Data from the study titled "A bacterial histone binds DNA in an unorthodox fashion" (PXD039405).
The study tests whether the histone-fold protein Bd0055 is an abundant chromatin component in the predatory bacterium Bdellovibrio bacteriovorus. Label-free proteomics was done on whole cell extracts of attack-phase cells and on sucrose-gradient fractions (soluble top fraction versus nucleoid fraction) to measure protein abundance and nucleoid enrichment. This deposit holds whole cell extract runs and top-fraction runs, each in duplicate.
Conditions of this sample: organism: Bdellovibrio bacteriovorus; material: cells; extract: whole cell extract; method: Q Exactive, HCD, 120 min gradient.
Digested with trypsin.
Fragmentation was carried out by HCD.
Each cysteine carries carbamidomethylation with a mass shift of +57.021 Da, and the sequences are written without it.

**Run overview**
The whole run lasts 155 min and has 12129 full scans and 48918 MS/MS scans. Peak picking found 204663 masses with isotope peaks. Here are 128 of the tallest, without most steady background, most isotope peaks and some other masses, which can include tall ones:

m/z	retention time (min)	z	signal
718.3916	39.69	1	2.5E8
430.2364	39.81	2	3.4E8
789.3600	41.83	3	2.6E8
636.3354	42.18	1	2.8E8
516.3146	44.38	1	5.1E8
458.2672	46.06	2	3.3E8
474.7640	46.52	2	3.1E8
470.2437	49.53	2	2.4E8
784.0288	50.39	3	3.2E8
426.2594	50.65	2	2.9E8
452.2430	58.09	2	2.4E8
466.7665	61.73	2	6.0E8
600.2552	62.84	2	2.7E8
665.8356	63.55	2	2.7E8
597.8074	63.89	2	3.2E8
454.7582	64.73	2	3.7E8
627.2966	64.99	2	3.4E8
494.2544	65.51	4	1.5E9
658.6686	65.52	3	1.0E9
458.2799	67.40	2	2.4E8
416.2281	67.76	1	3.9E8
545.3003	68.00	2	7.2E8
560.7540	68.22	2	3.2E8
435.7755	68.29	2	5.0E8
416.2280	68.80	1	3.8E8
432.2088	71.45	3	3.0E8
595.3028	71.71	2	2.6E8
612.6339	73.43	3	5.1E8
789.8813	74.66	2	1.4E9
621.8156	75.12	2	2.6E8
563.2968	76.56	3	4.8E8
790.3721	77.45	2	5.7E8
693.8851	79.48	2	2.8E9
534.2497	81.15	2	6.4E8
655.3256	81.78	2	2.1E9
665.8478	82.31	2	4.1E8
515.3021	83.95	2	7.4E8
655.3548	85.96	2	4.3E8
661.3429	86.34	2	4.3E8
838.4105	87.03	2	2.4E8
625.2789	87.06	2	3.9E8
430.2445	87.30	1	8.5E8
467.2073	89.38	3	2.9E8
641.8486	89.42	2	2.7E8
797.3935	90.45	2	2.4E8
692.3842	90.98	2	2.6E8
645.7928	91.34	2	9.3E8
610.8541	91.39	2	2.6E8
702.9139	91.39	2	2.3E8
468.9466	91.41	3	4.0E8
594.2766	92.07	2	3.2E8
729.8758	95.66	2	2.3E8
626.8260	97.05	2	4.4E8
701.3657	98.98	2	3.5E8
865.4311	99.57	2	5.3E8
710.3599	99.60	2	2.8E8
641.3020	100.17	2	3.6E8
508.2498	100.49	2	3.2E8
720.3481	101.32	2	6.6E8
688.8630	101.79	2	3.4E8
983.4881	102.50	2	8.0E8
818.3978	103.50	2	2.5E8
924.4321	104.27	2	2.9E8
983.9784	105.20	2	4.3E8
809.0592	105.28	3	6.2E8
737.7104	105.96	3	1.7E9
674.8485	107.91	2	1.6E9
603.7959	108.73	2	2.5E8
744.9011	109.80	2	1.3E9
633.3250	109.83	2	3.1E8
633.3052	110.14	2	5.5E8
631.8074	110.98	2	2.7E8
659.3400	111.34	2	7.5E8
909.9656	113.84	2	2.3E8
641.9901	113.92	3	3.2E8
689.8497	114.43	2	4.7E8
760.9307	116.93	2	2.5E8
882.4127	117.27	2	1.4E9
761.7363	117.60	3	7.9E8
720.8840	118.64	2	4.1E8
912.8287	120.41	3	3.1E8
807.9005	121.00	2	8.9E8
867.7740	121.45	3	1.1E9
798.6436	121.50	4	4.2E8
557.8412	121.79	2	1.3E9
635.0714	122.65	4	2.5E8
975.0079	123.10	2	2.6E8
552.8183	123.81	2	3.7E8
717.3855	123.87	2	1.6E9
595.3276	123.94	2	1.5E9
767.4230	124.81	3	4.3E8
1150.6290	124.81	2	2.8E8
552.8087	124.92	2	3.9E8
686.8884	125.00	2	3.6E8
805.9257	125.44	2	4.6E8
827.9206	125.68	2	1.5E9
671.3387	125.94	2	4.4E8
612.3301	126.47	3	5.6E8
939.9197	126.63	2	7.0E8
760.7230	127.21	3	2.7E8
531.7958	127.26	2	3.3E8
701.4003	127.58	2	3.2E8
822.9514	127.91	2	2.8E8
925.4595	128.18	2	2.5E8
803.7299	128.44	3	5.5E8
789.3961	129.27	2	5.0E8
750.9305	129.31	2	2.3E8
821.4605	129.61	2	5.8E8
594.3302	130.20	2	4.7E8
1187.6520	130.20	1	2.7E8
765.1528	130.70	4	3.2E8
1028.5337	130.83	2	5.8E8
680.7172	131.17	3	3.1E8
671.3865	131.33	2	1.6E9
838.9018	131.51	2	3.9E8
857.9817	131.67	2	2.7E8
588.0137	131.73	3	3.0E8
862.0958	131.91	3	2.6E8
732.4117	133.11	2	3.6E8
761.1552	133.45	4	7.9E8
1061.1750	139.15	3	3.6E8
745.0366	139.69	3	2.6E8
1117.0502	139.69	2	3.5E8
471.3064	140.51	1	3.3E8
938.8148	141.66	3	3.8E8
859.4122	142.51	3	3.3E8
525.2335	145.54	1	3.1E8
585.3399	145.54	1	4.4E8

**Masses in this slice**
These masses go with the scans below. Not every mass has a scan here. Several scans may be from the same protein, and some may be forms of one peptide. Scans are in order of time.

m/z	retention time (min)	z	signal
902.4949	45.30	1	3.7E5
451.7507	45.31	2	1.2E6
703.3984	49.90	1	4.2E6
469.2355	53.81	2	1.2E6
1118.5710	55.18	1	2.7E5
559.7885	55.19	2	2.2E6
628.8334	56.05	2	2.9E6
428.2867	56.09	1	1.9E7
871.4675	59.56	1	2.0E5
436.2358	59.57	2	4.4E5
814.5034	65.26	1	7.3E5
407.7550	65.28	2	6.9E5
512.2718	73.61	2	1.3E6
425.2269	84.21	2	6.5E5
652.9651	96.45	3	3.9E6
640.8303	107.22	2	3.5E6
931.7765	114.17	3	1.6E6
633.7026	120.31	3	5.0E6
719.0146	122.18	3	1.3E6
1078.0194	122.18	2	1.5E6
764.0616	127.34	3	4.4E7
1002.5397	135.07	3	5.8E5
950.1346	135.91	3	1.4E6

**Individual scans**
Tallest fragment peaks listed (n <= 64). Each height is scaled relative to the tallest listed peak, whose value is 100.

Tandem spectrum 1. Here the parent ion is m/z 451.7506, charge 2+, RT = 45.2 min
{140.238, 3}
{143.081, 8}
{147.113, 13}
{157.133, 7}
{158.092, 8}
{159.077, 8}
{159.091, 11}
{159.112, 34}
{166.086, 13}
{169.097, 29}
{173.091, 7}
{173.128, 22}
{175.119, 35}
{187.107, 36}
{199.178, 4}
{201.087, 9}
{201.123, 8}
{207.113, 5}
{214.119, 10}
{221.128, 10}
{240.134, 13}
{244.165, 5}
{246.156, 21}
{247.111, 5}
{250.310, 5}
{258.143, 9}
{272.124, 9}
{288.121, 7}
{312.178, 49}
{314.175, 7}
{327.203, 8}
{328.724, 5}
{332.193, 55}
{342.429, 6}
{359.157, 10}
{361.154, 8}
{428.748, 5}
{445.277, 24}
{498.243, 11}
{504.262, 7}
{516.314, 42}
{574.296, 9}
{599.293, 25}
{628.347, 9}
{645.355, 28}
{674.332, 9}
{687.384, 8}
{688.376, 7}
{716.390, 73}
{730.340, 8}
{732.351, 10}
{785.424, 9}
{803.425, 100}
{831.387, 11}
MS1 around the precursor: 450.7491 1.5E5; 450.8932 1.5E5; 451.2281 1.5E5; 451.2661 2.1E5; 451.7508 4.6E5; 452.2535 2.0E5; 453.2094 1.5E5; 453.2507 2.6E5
Rank 1: VSAEALGQK
Probability: 0.99
Protein: Putative disulphide-isomerase (Bd1341, Q6MNB8)
Assignments:
ion	m/z
y1	147.113
SA internal	159.077
a2	159.112
b2-H2O	169.097
AE-CO internal	173.091
b2	187.107
AE internal	201.087
b3-H2O	240.134
b3	258.143
AEA internal	272.124
SAE internal	288.121
y6-H2O++	314.175
y3	332.193
SAEA internal	359.157
y4	445.277
y5	516.314
y6	645.355
y7	716.390
y8	803.425

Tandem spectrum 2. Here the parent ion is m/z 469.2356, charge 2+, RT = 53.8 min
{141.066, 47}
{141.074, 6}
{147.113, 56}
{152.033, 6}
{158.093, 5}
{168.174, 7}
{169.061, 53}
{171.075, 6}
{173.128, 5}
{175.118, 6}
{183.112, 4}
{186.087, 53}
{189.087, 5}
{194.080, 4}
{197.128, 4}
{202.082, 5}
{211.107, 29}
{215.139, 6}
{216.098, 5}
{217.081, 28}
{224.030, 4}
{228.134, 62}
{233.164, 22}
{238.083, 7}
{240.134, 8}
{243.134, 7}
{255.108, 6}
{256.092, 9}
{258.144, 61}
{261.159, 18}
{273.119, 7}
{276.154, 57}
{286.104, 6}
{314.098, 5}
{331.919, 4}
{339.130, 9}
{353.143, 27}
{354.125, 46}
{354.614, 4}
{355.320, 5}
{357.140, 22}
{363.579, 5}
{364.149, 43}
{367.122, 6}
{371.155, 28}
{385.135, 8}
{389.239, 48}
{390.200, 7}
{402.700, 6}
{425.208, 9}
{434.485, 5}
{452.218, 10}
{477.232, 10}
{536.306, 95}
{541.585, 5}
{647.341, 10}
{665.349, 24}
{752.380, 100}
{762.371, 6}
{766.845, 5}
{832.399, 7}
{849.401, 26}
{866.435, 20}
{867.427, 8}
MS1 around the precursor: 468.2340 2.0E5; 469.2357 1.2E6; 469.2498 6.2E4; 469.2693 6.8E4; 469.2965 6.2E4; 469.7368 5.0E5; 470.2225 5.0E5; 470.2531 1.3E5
Rank 1: ANSEFLEK
Probability: 0.99
Protein: Putative disulphide-isomerase (Bd1341, Q6MNB8)
Assignments:
ion	m/z
y1	147.113
a2	158.093
b2-NH3	169.061
b2	186.087
SE-CO internal	189.087
NS internal	202.082
LE-CO internal	215.139
SE internal	217.081
FL-CO internal	233.164
LE internal	243.134
b3-H2O	255.108
b3-NH3	256.092
y2-H2O	258.144
FL internal	261.159
b3	273.119
y2	276.154
SEF internal	364.149
b4-NH3	385.135
y3	389.239
EFL internal	390.200
SEFL internal	477.232
y4	536.306
y5-H2O	647.341
y5	665.349
y6	752.380
y7-NH3	849.401

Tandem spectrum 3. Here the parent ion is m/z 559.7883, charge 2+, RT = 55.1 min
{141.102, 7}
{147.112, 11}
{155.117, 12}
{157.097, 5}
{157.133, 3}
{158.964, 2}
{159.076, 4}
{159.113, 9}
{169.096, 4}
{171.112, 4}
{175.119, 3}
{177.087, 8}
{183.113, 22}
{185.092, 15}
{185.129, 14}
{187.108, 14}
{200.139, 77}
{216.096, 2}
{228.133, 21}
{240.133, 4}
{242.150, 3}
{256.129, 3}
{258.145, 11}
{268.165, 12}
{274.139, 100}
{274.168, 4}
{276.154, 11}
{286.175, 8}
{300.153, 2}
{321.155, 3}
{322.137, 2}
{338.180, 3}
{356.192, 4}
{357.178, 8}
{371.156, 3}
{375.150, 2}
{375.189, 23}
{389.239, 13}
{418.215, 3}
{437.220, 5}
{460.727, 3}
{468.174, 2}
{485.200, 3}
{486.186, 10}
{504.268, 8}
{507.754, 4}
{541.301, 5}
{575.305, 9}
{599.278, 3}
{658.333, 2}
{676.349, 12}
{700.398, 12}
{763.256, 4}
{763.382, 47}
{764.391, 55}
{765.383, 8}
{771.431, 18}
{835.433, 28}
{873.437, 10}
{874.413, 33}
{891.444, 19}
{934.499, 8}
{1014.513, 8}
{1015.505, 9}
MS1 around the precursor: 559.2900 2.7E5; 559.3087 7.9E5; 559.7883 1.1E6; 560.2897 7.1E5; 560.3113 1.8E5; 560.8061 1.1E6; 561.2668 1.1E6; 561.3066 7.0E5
Rank 1: NLQSTADLEK
Probability: 0.99
Protein: Putative disulphide-isomerase (Bd1341, Q6MNB8)
Assignments:
ion	m/z
y1	147.112
a2	200.139
b2	228.133
y2-H2O	258.145
y2	276.154
ADL internal	300.153
b3-H2O	338.180
b3	356.192
STAD internal	375.150
y3	389.239
y8-H2O++	437.220
y4	504.268
y5	575.305
y6-H2O	658.333
y6	676.349
y7	763.382
y8-H2O	873.437
y8-NH3	874.413
y8	891.444

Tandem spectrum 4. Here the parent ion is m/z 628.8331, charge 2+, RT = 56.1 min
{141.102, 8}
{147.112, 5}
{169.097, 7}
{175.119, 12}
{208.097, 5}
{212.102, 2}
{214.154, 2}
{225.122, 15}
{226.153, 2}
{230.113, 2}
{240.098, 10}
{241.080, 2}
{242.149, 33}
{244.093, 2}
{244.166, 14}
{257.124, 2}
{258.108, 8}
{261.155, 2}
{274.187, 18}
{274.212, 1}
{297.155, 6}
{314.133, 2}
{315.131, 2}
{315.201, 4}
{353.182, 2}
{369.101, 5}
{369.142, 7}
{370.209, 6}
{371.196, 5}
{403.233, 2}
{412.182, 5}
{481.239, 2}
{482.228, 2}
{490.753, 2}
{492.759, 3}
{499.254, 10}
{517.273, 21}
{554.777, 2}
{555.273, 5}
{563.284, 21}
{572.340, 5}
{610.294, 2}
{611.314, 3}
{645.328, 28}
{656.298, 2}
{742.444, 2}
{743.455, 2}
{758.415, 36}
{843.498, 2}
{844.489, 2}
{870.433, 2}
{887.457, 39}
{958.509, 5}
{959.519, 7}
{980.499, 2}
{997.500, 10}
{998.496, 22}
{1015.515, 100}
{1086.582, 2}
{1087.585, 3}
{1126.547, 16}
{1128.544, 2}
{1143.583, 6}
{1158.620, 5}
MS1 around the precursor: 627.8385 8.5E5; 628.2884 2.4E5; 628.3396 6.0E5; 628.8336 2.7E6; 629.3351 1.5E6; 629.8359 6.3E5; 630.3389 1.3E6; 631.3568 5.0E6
Rank 1: IQQELQNEVR
Probability: 0.99
Protein: Putative disulphide-isomerase (Bd1341, Q6MNB8)
Assignments:
ion	m/z
y1	175.119
a2	214.154
b2-NH3	225.122
QE-CO internal	230.113
QE-H2O internal	240.098
b2	242.149
NE internal	244.093
QQ internal	257.124
QE internal	258.108
y2	274.187
b3-NH3	353.182
b3	370.209
y6-NH3++	371.196
y3	403.233
b4-H2O	481.239
b4-NH3	482.228
b4	499.254
y4	517.273
y9-H2O++	563.284
y5	645.328
y6	758.415
y7-NH3	870.433
y7	887.457
y8-H2O	997.500
y8-NH3	998.496
y8	1015.515
y9-NH3	1126.547
y9	1143.583

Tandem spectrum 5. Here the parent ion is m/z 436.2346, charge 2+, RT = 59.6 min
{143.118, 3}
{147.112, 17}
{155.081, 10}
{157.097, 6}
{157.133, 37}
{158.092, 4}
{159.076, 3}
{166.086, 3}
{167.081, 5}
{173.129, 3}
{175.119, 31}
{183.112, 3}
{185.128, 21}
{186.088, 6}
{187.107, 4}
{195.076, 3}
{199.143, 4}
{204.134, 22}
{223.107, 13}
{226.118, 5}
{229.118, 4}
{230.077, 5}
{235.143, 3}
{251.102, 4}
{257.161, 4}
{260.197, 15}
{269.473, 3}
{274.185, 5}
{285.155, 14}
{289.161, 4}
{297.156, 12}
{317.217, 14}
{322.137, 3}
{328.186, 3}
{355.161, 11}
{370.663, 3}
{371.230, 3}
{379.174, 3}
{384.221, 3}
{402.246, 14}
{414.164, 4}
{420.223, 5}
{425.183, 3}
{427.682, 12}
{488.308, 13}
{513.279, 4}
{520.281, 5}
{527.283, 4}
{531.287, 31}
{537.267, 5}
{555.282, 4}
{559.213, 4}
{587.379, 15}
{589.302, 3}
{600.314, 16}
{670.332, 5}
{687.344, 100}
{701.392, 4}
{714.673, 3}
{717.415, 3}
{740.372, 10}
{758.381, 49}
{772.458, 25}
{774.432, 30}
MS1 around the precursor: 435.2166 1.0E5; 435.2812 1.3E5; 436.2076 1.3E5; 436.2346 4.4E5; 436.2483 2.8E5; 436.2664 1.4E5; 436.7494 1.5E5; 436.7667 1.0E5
Rank 1: LASYYVR
Probability: 0.90
Protein: Putative disulphide-isomerase (Bd1341, Q6MNB8)
Assignments:
ion	m/z
a2	157.133
y1-NH3	158.092
AS internal	159.076
y1	175.119
b2	185.128
SY-CO internal	223.107
SY internal	251.102
y2-NH3	257.161
y2	274.185
ASY internal	322.137
SYY internal	414.164
y3-NH3	420.223
y4	600.314
y5	687.344
y6-H2O	740.372
y6	758.381
Probably mixed in: VGQVVELK/2 at m/z 436.26, with y1 147.112, b2 157.097, y2 260.197, b3 285.155, b4 384.221, y4 488.308, y5 587.379, y7 772.458

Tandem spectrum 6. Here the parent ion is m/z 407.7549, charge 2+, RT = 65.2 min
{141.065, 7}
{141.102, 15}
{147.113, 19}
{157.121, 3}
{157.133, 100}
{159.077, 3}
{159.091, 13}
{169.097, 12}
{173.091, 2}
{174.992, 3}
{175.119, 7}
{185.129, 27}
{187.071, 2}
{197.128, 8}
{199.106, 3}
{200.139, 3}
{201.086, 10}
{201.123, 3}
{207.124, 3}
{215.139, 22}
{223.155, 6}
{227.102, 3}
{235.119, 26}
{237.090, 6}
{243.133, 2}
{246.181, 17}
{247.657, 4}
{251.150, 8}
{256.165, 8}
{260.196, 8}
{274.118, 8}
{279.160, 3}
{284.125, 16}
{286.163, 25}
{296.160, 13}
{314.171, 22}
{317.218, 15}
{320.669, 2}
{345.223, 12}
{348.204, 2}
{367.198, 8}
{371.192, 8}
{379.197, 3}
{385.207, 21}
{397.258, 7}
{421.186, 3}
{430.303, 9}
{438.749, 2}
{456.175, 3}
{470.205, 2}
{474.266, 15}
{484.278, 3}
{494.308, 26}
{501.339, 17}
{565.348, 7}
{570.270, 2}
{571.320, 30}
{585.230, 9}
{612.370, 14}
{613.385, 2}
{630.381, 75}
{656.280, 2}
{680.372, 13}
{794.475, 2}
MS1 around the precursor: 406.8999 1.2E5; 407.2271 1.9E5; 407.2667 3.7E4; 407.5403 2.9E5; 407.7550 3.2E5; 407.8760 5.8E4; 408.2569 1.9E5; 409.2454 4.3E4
Rank 1: AIEALAVK
Probability: 0.99
Protein: Putative disulphide-isomerase (Bd1341, Q6MNB8)
Assignments:
ion	m/z
y1	147.113
a2	157.133
EA-CO internal	173.091
b2	185.129
EA internal	201.086
IE-CO internal	215.139
IE internal	243.133
y2	246.181
ALA internal	256.165
b3-H2O	296.160
b3	314.171
y3	317.218
b4-H2O	367.198
b4	385.207
y4	430.303
y5	501.339
y6-H2O	612.370
y6	630.381

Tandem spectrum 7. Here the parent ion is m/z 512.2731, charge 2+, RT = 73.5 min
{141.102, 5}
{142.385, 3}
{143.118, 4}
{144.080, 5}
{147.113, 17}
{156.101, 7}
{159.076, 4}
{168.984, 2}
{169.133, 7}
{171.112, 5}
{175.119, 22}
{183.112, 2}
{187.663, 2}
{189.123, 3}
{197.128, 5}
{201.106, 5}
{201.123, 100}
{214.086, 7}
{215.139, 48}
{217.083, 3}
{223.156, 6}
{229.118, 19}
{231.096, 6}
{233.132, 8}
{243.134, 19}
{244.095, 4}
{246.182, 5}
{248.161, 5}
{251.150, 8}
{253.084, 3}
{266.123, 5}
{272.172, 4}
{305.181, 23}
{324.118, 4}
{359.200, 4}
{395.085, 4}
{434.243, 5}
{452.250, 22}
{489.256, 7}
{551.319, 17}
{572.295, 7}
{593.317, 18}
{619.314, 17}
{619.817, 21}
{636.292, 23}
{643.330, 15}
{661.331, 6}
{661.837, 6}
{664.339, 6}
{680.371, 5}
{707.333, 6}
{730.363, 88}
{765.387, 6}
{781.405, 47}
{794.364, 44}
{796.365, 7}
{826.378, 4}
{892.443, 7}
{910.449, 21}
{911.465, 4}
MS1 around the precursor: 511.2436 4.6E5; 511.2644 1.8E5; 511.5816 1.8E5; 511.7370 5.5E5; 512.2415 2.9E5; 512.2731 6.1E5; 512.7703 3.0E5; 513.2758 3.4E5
Rank 1: LETEVFGTK
Probability: 0.99
Protein: Putative disulphide-isomerase (Bd1341, Q6MNB8)
Assignments:
ion	m/z
y1	147.113
a2	215.139
b2	243.134
y2	248.161
y3	305.181
y4-H2O	434.243
y4	452.250
y5	551.319
b5	572.295
y6	680.371
y7	781.405
y8-H2O	892.443
y8	910.449

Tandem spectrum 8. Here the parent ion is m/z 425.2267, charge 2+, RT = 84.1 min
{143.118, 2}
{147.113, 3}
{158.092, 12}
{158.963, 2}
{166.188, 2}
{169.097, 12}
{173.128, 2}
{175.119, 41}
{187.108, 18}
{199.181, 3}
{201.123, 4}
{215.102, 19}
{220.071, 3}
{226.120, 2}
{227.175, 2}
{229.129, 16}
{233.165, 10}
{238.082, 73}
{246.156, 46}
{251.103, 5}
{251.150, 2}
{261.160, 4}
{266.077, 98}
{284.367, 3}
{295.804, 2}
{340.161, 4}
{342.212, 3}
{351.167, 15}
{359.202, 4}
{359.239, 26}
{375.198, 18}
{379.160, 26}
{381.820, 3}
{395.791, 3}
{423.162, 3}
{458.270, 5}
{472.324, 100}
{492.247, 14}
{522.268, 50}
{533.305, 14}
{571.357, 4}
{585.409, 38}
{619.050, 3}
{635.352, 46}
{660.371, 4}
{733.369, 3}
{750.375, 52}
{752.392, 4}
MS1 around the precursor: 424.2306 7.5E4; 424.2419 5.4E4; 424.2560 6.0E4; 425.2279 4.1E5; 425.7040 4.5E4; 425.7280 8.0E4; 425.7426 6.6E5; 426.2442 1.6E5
Rank 1: VDLFEAR
Probability: 0.99
Protein: ABC-type phosphonate transport protein, ATP-binding (phnC, Q6MPJ3)
Assignments:
ion	m/z
y1-NH3	158.092
y1	175.119
a2	187.108
b2	215.102
y2-NH3	229.129
y2	246.156
y3	375.198
y4	522.268
y5	635.352
y6	750.375

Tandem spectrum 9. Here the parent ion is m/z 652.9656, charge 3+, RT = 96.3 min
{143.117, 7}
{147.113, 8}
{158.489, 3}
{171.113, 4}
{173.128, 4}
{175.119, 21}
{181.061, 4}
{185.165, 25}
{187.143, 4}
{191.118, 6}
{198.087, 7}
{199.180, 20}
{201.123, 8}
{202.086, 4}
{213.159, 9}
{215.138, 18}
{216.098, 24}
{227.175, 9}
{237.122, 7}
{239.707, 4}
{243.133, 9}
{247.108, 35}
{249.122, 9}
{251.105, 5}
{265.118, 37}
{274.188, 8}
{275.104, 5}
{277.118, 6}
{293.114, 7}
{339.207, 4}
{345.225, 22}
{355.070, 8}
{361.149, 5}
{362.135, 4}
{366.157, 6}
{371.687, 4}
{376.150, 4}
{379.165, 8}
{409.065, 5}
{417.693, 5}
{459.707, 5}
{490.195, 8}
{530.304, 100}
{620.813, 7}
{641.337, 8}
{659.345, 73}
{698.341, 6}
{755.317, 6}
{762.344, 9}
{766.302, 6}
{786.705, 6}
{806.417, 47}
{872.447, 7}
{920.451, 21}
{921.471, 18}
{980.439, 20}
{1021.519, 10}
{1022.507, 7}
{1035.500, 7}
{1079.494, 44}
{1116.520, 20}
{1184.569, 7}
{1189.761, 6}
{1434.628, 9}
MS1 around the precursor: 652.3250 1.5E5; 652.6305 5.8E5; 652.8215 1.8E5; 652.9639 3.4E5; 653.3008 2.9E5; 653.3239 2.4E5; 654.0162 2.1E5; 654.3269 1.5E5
Rank 1: no confident match

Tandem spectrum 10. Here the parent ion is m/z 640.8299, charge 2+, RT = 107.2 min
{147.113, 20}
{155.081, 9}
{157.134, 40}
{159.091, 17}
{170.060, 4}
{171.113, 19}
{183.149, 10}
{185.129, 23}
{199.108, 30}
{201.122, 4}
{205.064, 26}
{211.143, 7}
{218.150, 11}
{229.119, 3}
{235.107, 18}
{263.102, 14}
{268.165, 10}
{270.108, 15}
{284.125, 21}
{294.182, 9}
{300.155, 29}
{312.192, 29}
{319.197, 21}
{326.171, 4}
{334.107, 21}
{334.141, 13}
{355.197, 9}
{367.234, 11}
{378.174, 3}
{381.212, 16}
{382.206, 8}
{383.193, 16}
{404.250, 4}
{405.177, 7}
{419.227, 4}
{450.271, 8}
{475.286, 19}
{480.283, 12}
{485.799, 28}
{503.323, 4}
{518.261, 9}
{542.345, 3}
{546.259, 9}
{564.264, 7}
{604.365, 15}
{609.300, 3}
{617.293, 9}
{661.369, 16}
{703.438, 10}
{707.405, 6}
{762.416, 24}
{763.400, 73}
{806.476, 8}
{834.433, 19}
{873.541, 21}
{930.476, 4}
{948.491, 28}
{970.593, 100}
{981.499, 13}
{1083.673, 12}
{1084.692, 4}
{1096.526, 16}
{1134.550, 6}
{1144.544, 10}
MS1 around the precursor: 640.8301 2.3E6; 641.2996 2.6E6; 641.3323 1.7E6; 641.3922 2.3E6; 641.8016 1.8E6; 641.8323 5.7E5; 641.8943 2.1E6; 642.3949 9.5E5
Rank 1: ALDFAPADVYAK
Probability: 0.99
Protein: Putative disulphide-isomerase (Bd1341, Q6MNB8)
Assignments:
ion	m/z
y1	147.113
a2	157.134
b2	185.129
y2-NH3	201.122
y2	218.150
PAD internal	284.125
b3	300.155
DFA internal	334.141
y3	381.212
y7++	382.206
PADV internal	383.193
y4	480.283
b5	518.261
PADVY internal	546.259
PADVYA internal	617.293
y7	763.400
y8	834.433
y9	981.499
y10	1096.526
b11	1134.550
Probably mixed in: TPLPGLVTVASVK/2 at m/z 641.39, with b2 199.108, b3 312.192, y4 404.250, y6 604.365, y7 703.438, y9 873.541, y10 970.593, y11 1083.673

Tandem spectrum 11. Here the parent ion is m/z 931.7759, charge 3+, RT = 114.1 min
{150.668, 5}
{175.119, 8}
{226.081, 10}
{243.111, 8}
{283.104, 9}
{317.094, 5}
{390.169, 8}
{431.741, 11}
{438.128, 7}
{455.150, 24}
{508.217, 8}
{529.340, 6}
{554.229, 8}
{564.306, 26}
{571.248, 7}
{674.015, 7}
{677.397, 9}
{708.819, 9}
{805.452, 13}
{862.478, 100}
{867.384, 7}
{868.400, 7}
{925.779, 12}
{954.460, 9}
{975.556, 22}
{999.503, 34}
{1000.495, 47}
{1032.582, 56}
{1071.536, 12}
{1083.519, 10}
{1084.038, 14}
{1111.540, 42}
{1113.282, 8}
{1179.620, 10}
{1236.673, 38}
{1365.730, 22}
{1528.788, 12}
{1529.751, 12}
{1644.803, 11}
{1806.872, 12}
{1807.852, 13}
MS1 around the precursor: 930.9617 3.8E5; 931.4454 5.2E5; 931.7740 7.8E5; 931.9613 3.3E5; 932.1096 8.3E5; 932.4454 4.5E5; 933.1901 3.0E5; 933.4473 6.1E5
Rank 1: no peptide assigned

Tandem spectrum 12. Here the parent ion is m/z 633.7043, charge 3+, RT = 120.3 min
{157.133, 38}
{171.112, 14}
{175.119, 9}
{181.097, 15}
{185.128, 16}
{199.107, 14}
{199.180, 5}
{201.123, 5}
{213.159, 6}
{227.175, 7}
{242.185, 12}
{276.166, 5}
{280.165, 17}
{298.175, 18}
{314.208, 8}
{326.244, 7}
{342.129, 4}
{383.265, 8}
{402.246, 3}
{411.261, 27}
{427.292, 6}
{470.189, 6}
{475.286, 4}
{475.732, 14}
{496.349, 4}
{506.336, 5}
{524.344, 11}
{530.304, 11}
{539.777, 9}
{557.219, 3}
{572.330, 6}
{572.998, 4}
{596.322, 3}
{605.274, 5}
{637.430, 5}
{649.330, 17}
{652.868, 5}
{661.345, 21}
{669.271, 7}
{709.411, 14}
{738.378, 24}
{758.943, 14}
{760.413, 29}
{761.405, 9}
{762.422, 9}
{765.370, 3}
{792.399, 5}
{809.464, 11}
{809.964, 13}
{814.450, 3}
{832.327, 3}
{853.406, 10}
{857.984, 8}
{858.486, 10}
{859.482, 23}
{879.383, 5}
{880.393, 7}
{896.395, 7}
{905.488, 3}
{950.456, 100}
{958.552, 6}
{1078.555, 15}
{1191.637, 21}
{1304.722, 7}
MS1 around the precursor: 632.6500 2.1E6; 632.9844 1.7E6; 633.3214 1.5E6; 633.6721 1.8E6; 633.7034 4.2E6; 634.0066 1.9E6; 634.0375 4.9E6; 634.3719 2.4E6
Rank 1: AIPTVLILKPDGTELYR
Probability: 0.99
Protein: Putative disulphide-isomerase (Bd1341, Q6MNB8)
Assignments:
ion	m/z
a2	157.133
PT-CO internal	171.112
y1	175.119
PT-H2O internal	181.097
b2	185.128
PT internal	199.107
LI-CO internal	199.180
TV internal	201.123
VL internal	213.159
LI internal	227.175
LK internal	242.185
PTV-H2O internal	280.165
PTV internal	298.175
TVL internal	314.208
VLI internal	326.244
IPTV internal	411.261
TVLI internal	427.292
y8++	475.732
PTVLI internal	524.344
y9++	539.777
y15+++	572.330
y10++	596.322
PTVLIL internal	637.430
y11++	652.868
y12++	709.411
y6	738.378
y13++	758.943
y14++	809.464
y14++ iso1	809.964
y7	853.406
y15++	857.984
y15++ iso1	858.486
y8	950.456
y9	1078.555
y10	1191.637
y11	1304.722

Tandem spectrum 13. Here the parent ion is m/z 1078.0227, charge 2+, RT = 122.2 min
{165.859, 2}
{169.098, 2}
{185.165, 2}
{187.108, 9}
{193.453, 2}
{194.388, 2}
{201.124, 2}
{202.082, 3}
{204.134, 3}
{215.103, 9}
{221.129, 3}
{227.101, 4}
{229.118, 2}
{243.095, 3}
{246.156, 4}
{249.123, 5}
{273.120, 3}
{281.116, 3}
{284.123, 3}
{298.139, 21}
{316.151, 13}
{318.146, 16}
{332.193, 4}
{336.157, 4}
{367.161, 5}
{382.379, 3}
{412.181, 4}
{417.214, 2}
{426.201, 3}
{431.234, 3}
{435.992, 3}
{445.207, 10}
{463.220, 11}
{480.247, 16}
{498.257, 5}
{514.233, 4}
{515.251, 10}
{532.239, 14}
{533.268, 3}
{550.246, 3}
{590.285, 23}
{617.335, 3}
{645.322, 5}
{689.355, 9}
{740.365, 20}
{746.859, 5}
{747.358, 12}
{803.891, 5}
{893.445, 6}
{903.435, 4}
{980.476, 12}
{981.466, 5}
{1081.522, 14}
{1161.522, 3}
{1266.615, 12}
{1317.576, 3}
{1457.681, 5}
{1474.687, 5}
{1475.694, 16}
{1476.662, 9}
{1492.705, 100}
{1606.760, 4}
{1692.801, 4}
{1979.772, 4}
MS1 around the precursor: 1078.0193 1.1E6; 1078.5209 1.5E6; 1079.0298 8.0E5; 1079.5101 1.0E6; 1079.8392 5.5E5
Rank 1: DVTFSLPEGQTSGFVGSNGAGK
Probability: 0.99
Protein: ABC-type phosphonate transport protein, ATP-binding (phnC, Q6MPJ3)
Assignments:
ion	m/z
a2	187.108
VT internal	201.124
SN internal	202.082
y2	204.134
b2	215.103
TF-CO internal	221.129
PE internal	227.101
TF internal	249.123
PEG internal	284.123
b3-H2O	298.139
b3	316.151
TFS-H2O internal	318.146
y4	332.193
TFS internal	336.157
PEGQ internal	412.181
b4-H2O	445.207
b4	463.220
y6-H2O	515.251
b5-H2O	532.239
y6	533.268
b5	550.246
y7	590.285
b6-H2O	645.322
y8	689.355
y16++	746.859
y10	893.445
y11	980.476
y12	1081.522
y14	1266.615
y16-H2O	1474.687
y16-NH3	1475.694
y16	1492.705
y18	1692.801

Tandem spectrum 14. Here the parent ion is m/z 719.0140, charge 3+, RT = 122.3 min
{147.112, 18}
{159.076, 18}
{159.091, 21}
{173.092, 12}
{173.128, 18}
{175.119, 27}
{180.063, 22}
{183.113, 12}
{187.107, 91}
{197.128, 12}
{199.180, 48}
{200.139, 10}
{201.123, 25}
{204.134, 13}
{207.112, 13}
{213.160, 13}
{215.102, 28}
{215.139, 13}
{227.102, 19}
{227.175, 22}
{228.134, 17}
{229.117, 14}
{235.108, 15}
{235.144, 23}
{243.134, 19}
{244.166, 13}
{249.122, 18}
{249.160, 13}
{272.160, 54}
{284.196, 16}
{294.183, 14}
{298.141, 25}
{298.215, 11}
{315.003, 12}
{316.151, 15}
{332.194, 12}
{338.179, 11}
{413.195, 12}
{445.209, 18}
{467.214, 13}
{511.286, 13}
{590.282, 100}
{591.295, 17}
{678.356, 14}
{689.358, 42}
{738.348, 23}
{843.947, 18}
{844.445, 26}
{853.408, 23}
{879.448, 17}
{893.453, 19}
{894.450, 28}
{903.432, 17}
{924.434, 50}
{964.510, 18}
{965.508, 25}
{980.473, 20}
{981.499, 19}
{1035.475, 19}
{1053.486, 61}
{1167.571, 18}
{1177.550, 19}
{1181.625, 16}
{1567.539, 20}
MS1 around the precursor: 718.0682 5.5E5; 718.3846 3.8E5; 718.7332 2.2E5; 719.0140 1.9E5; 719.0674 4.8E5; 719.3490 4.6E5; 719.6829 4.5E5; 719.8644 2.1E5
Same neutral mass as scan 13, at another charge and at about the same time. Recurring here: that scan's b2, b3, y2, y4, y7, y8, y10 and y11.
Rank 1: DVTFSLPEGQTSGFVGSNGAGK
Probability: 0.90
Protein: ABC-type phosphonate transport protein, ATP-binding (phnC, Q6MPJ3)
Assignments:
ion	m/z
y1	147.112
a2	187.107
y2	204.134
b2	215.102
b3-H2O	298.141
b3	316.151
y4	332.194
b4-H2O	445.209
y7	590.282
y8	689.358
y16-NH3++	738.348
y10	893.453
y11	980.473
Probably mixed in: SALIEATDSFRDL/2 at m/z 719.36, with b2 159.076, b3 272.160, y7 853.408, y8 924.434, y9 1053.486

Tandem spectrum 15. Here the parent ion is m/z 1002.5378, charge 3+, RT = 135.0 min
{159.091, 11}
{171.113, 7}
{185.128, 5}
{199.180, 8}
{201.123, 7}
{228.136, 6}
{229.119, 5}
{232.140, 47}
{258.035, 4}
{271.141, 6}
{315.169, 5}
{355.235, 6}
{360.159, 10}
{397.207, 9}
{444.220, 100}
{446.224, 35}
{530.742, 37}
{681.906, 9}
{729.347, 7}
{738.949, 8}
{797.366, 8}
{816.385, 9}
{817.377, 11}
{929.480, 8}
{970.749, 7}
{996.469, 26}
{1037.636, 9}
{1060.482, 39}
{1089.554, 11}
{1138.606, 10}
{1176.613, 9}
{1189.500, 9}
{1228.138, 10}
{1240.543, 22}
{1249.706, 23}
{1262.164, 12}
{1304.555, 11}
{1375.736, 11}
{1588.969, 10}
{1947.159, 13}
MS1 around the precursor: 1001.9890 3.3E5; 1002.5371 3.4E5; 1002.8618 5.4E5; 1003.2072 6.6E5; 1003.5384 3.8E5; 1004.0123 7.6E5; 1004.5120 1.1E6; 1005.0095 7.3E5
Rank 1: IGIAQAILTRPDLLILDEPM[+15.9949]SGLDPDGR
Probability: 0.99
Protein: ABC-type phosphonate transport protein, ATP-binding (phnC, Q6MPJ3)
Assignments:
ion	m/z
b2	171.113
IA internal	185.128
DL-CO internal	201.123
DL internal	229.119
y2	232.140
AQA internal	271.141
b4	355.235
y4	444.220
y10++	530.742
b13++	681.906
y7	729.347
y8	816.385
y10-CH4SO	996.469
b10	1037.636
y10	1060.482
y11	1189.500
y12-CH4SO	1240.543
b12	1249.706
y23++	1262.164
y12	1304.555
b15	1588.969

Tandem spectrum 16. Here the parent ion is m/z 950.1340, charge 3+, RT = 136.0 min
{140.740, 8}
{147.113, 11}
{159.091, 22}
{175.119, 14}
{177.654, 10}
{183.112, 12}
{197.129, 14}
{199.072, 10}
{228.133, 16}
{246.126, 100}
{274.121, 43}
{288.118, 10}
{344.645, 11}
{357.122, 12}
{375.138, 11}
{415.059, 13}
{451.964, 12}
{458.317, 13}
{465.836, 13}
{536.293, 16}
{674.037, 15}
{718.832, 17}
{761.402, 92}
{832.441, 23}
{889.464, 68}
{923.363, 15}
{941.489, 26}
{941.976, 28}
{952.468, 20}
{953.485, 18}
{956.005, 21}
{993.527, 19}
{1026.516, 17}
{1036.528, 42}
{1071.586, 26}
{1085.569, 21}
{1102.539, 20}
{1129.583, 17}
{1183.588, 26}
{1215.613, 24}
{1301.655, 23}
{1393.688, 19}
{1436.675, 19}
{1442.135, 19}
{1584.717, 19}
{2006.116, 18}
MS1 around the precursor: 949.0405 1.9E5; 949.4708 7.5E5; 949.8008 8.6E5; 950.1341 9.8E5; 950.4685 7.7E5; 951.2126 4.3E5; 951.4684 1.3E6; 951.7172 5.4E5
Rank 1: CLFDFIRPDSGQINFFGAPLTSESK with an M+2 precursor
Probability: 0.90
Protein: ABC-type phosphonate transport protein, ATP-binding (phnC, Q6MPJ3)
Assignments:
ion	m/z
y1	147.113
IN internal	228.133
a2	246.126
b2	274.121
b12++	718.832
y7	761.402
y8	832.441
y9	889.464
b7	952.468
y10	1036.528
y11	1183.588
y13-NH3	1393.688

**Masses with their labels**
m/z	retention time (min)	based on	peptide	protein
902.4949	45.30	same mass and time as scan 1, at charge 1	VSAEALGQK	Putative disulphide-isomerase (Q6MNB8)
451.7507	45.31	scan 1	VSAEALGQK	Putative disulphide-isomerase (Q6MNB8)
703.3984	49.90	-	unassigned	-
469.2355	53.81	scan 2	ANSEFLEK	Putative disulphide-isomerase (Q6MNB8)
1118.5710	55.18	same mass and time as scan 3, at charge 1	NLQSTADLEK	Putative disulphide-isomerase (Q6MNB8)
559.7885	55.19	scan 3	NLQSTADLEK	Putative disulphide-isomerase (Q6MNB8)
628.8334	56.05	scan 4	IQQELQNEVR	Putative disulphide-isomerase (Q6MNB8)
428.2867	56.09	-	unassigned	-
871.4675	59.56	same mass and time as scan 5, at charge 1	LASYYVR	Putative disulphide-isomerase (Q6MNB8)
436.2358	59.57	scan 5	LASYYVR	Putative disulphide-isomerase (Q6MNB8)
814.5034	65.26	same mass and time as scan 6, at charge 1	AIEALAVK	Putative disulphide-isomerase (Q6MNB8)
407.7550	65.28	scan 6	AIEALAVK	Putative disulphide-isomerase (Q6MNB8)
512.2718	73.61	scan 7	LETEVFGTK	Putative disulphide-isomerase (Q6MNB8)
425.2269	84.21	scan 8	VDLFEAR	phnC
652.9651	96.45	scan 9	unassigned	-
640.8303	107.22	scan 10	ALDFAPADVYAK	Putative disulphide-isomerase (Q6MNB8)
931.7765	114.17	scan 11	unassigned	-
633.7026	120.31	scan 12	AIPTVLILKPDGTELYR	Putative disulphide-isomerase (Q6MNB8)
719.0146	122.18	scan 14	DVTFSLPEGQTSGFVGSNGAGK	phnC
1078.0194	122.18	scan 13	DVTFSLPEGQTSGFVGSNGAGK	phnC
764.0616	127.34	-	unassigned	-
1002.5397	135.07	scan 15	IGIAQAILTRPDLLILDEPM[+15.9949]SGLDPDGR	phnC
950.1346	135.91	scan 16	CLFDFIRPDSGQINFFGAPLTSESK with an M+2 precursor	phnC

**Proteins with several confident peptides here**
- Scans 1, 2, 3, 4, 5, 6, 7, 10 and 12: 9 peptides of Putative disulphide-isomerase (Bd1341, Q6MNB8). These scans cover residues 173-181, 213-241, 249-258, 267-274, 364-371, 405-413, 419-428 and 477-483 of its 557 residues.
- Scans 8, 13, 14, 15 and 16: 4 peptides of ABC-type phosphonate transport protein, ATP-binding (phnC, Q6MPJ3). These scans cover residues 27-48, 54-78, 126-132 and 147-174 of its 247 residues.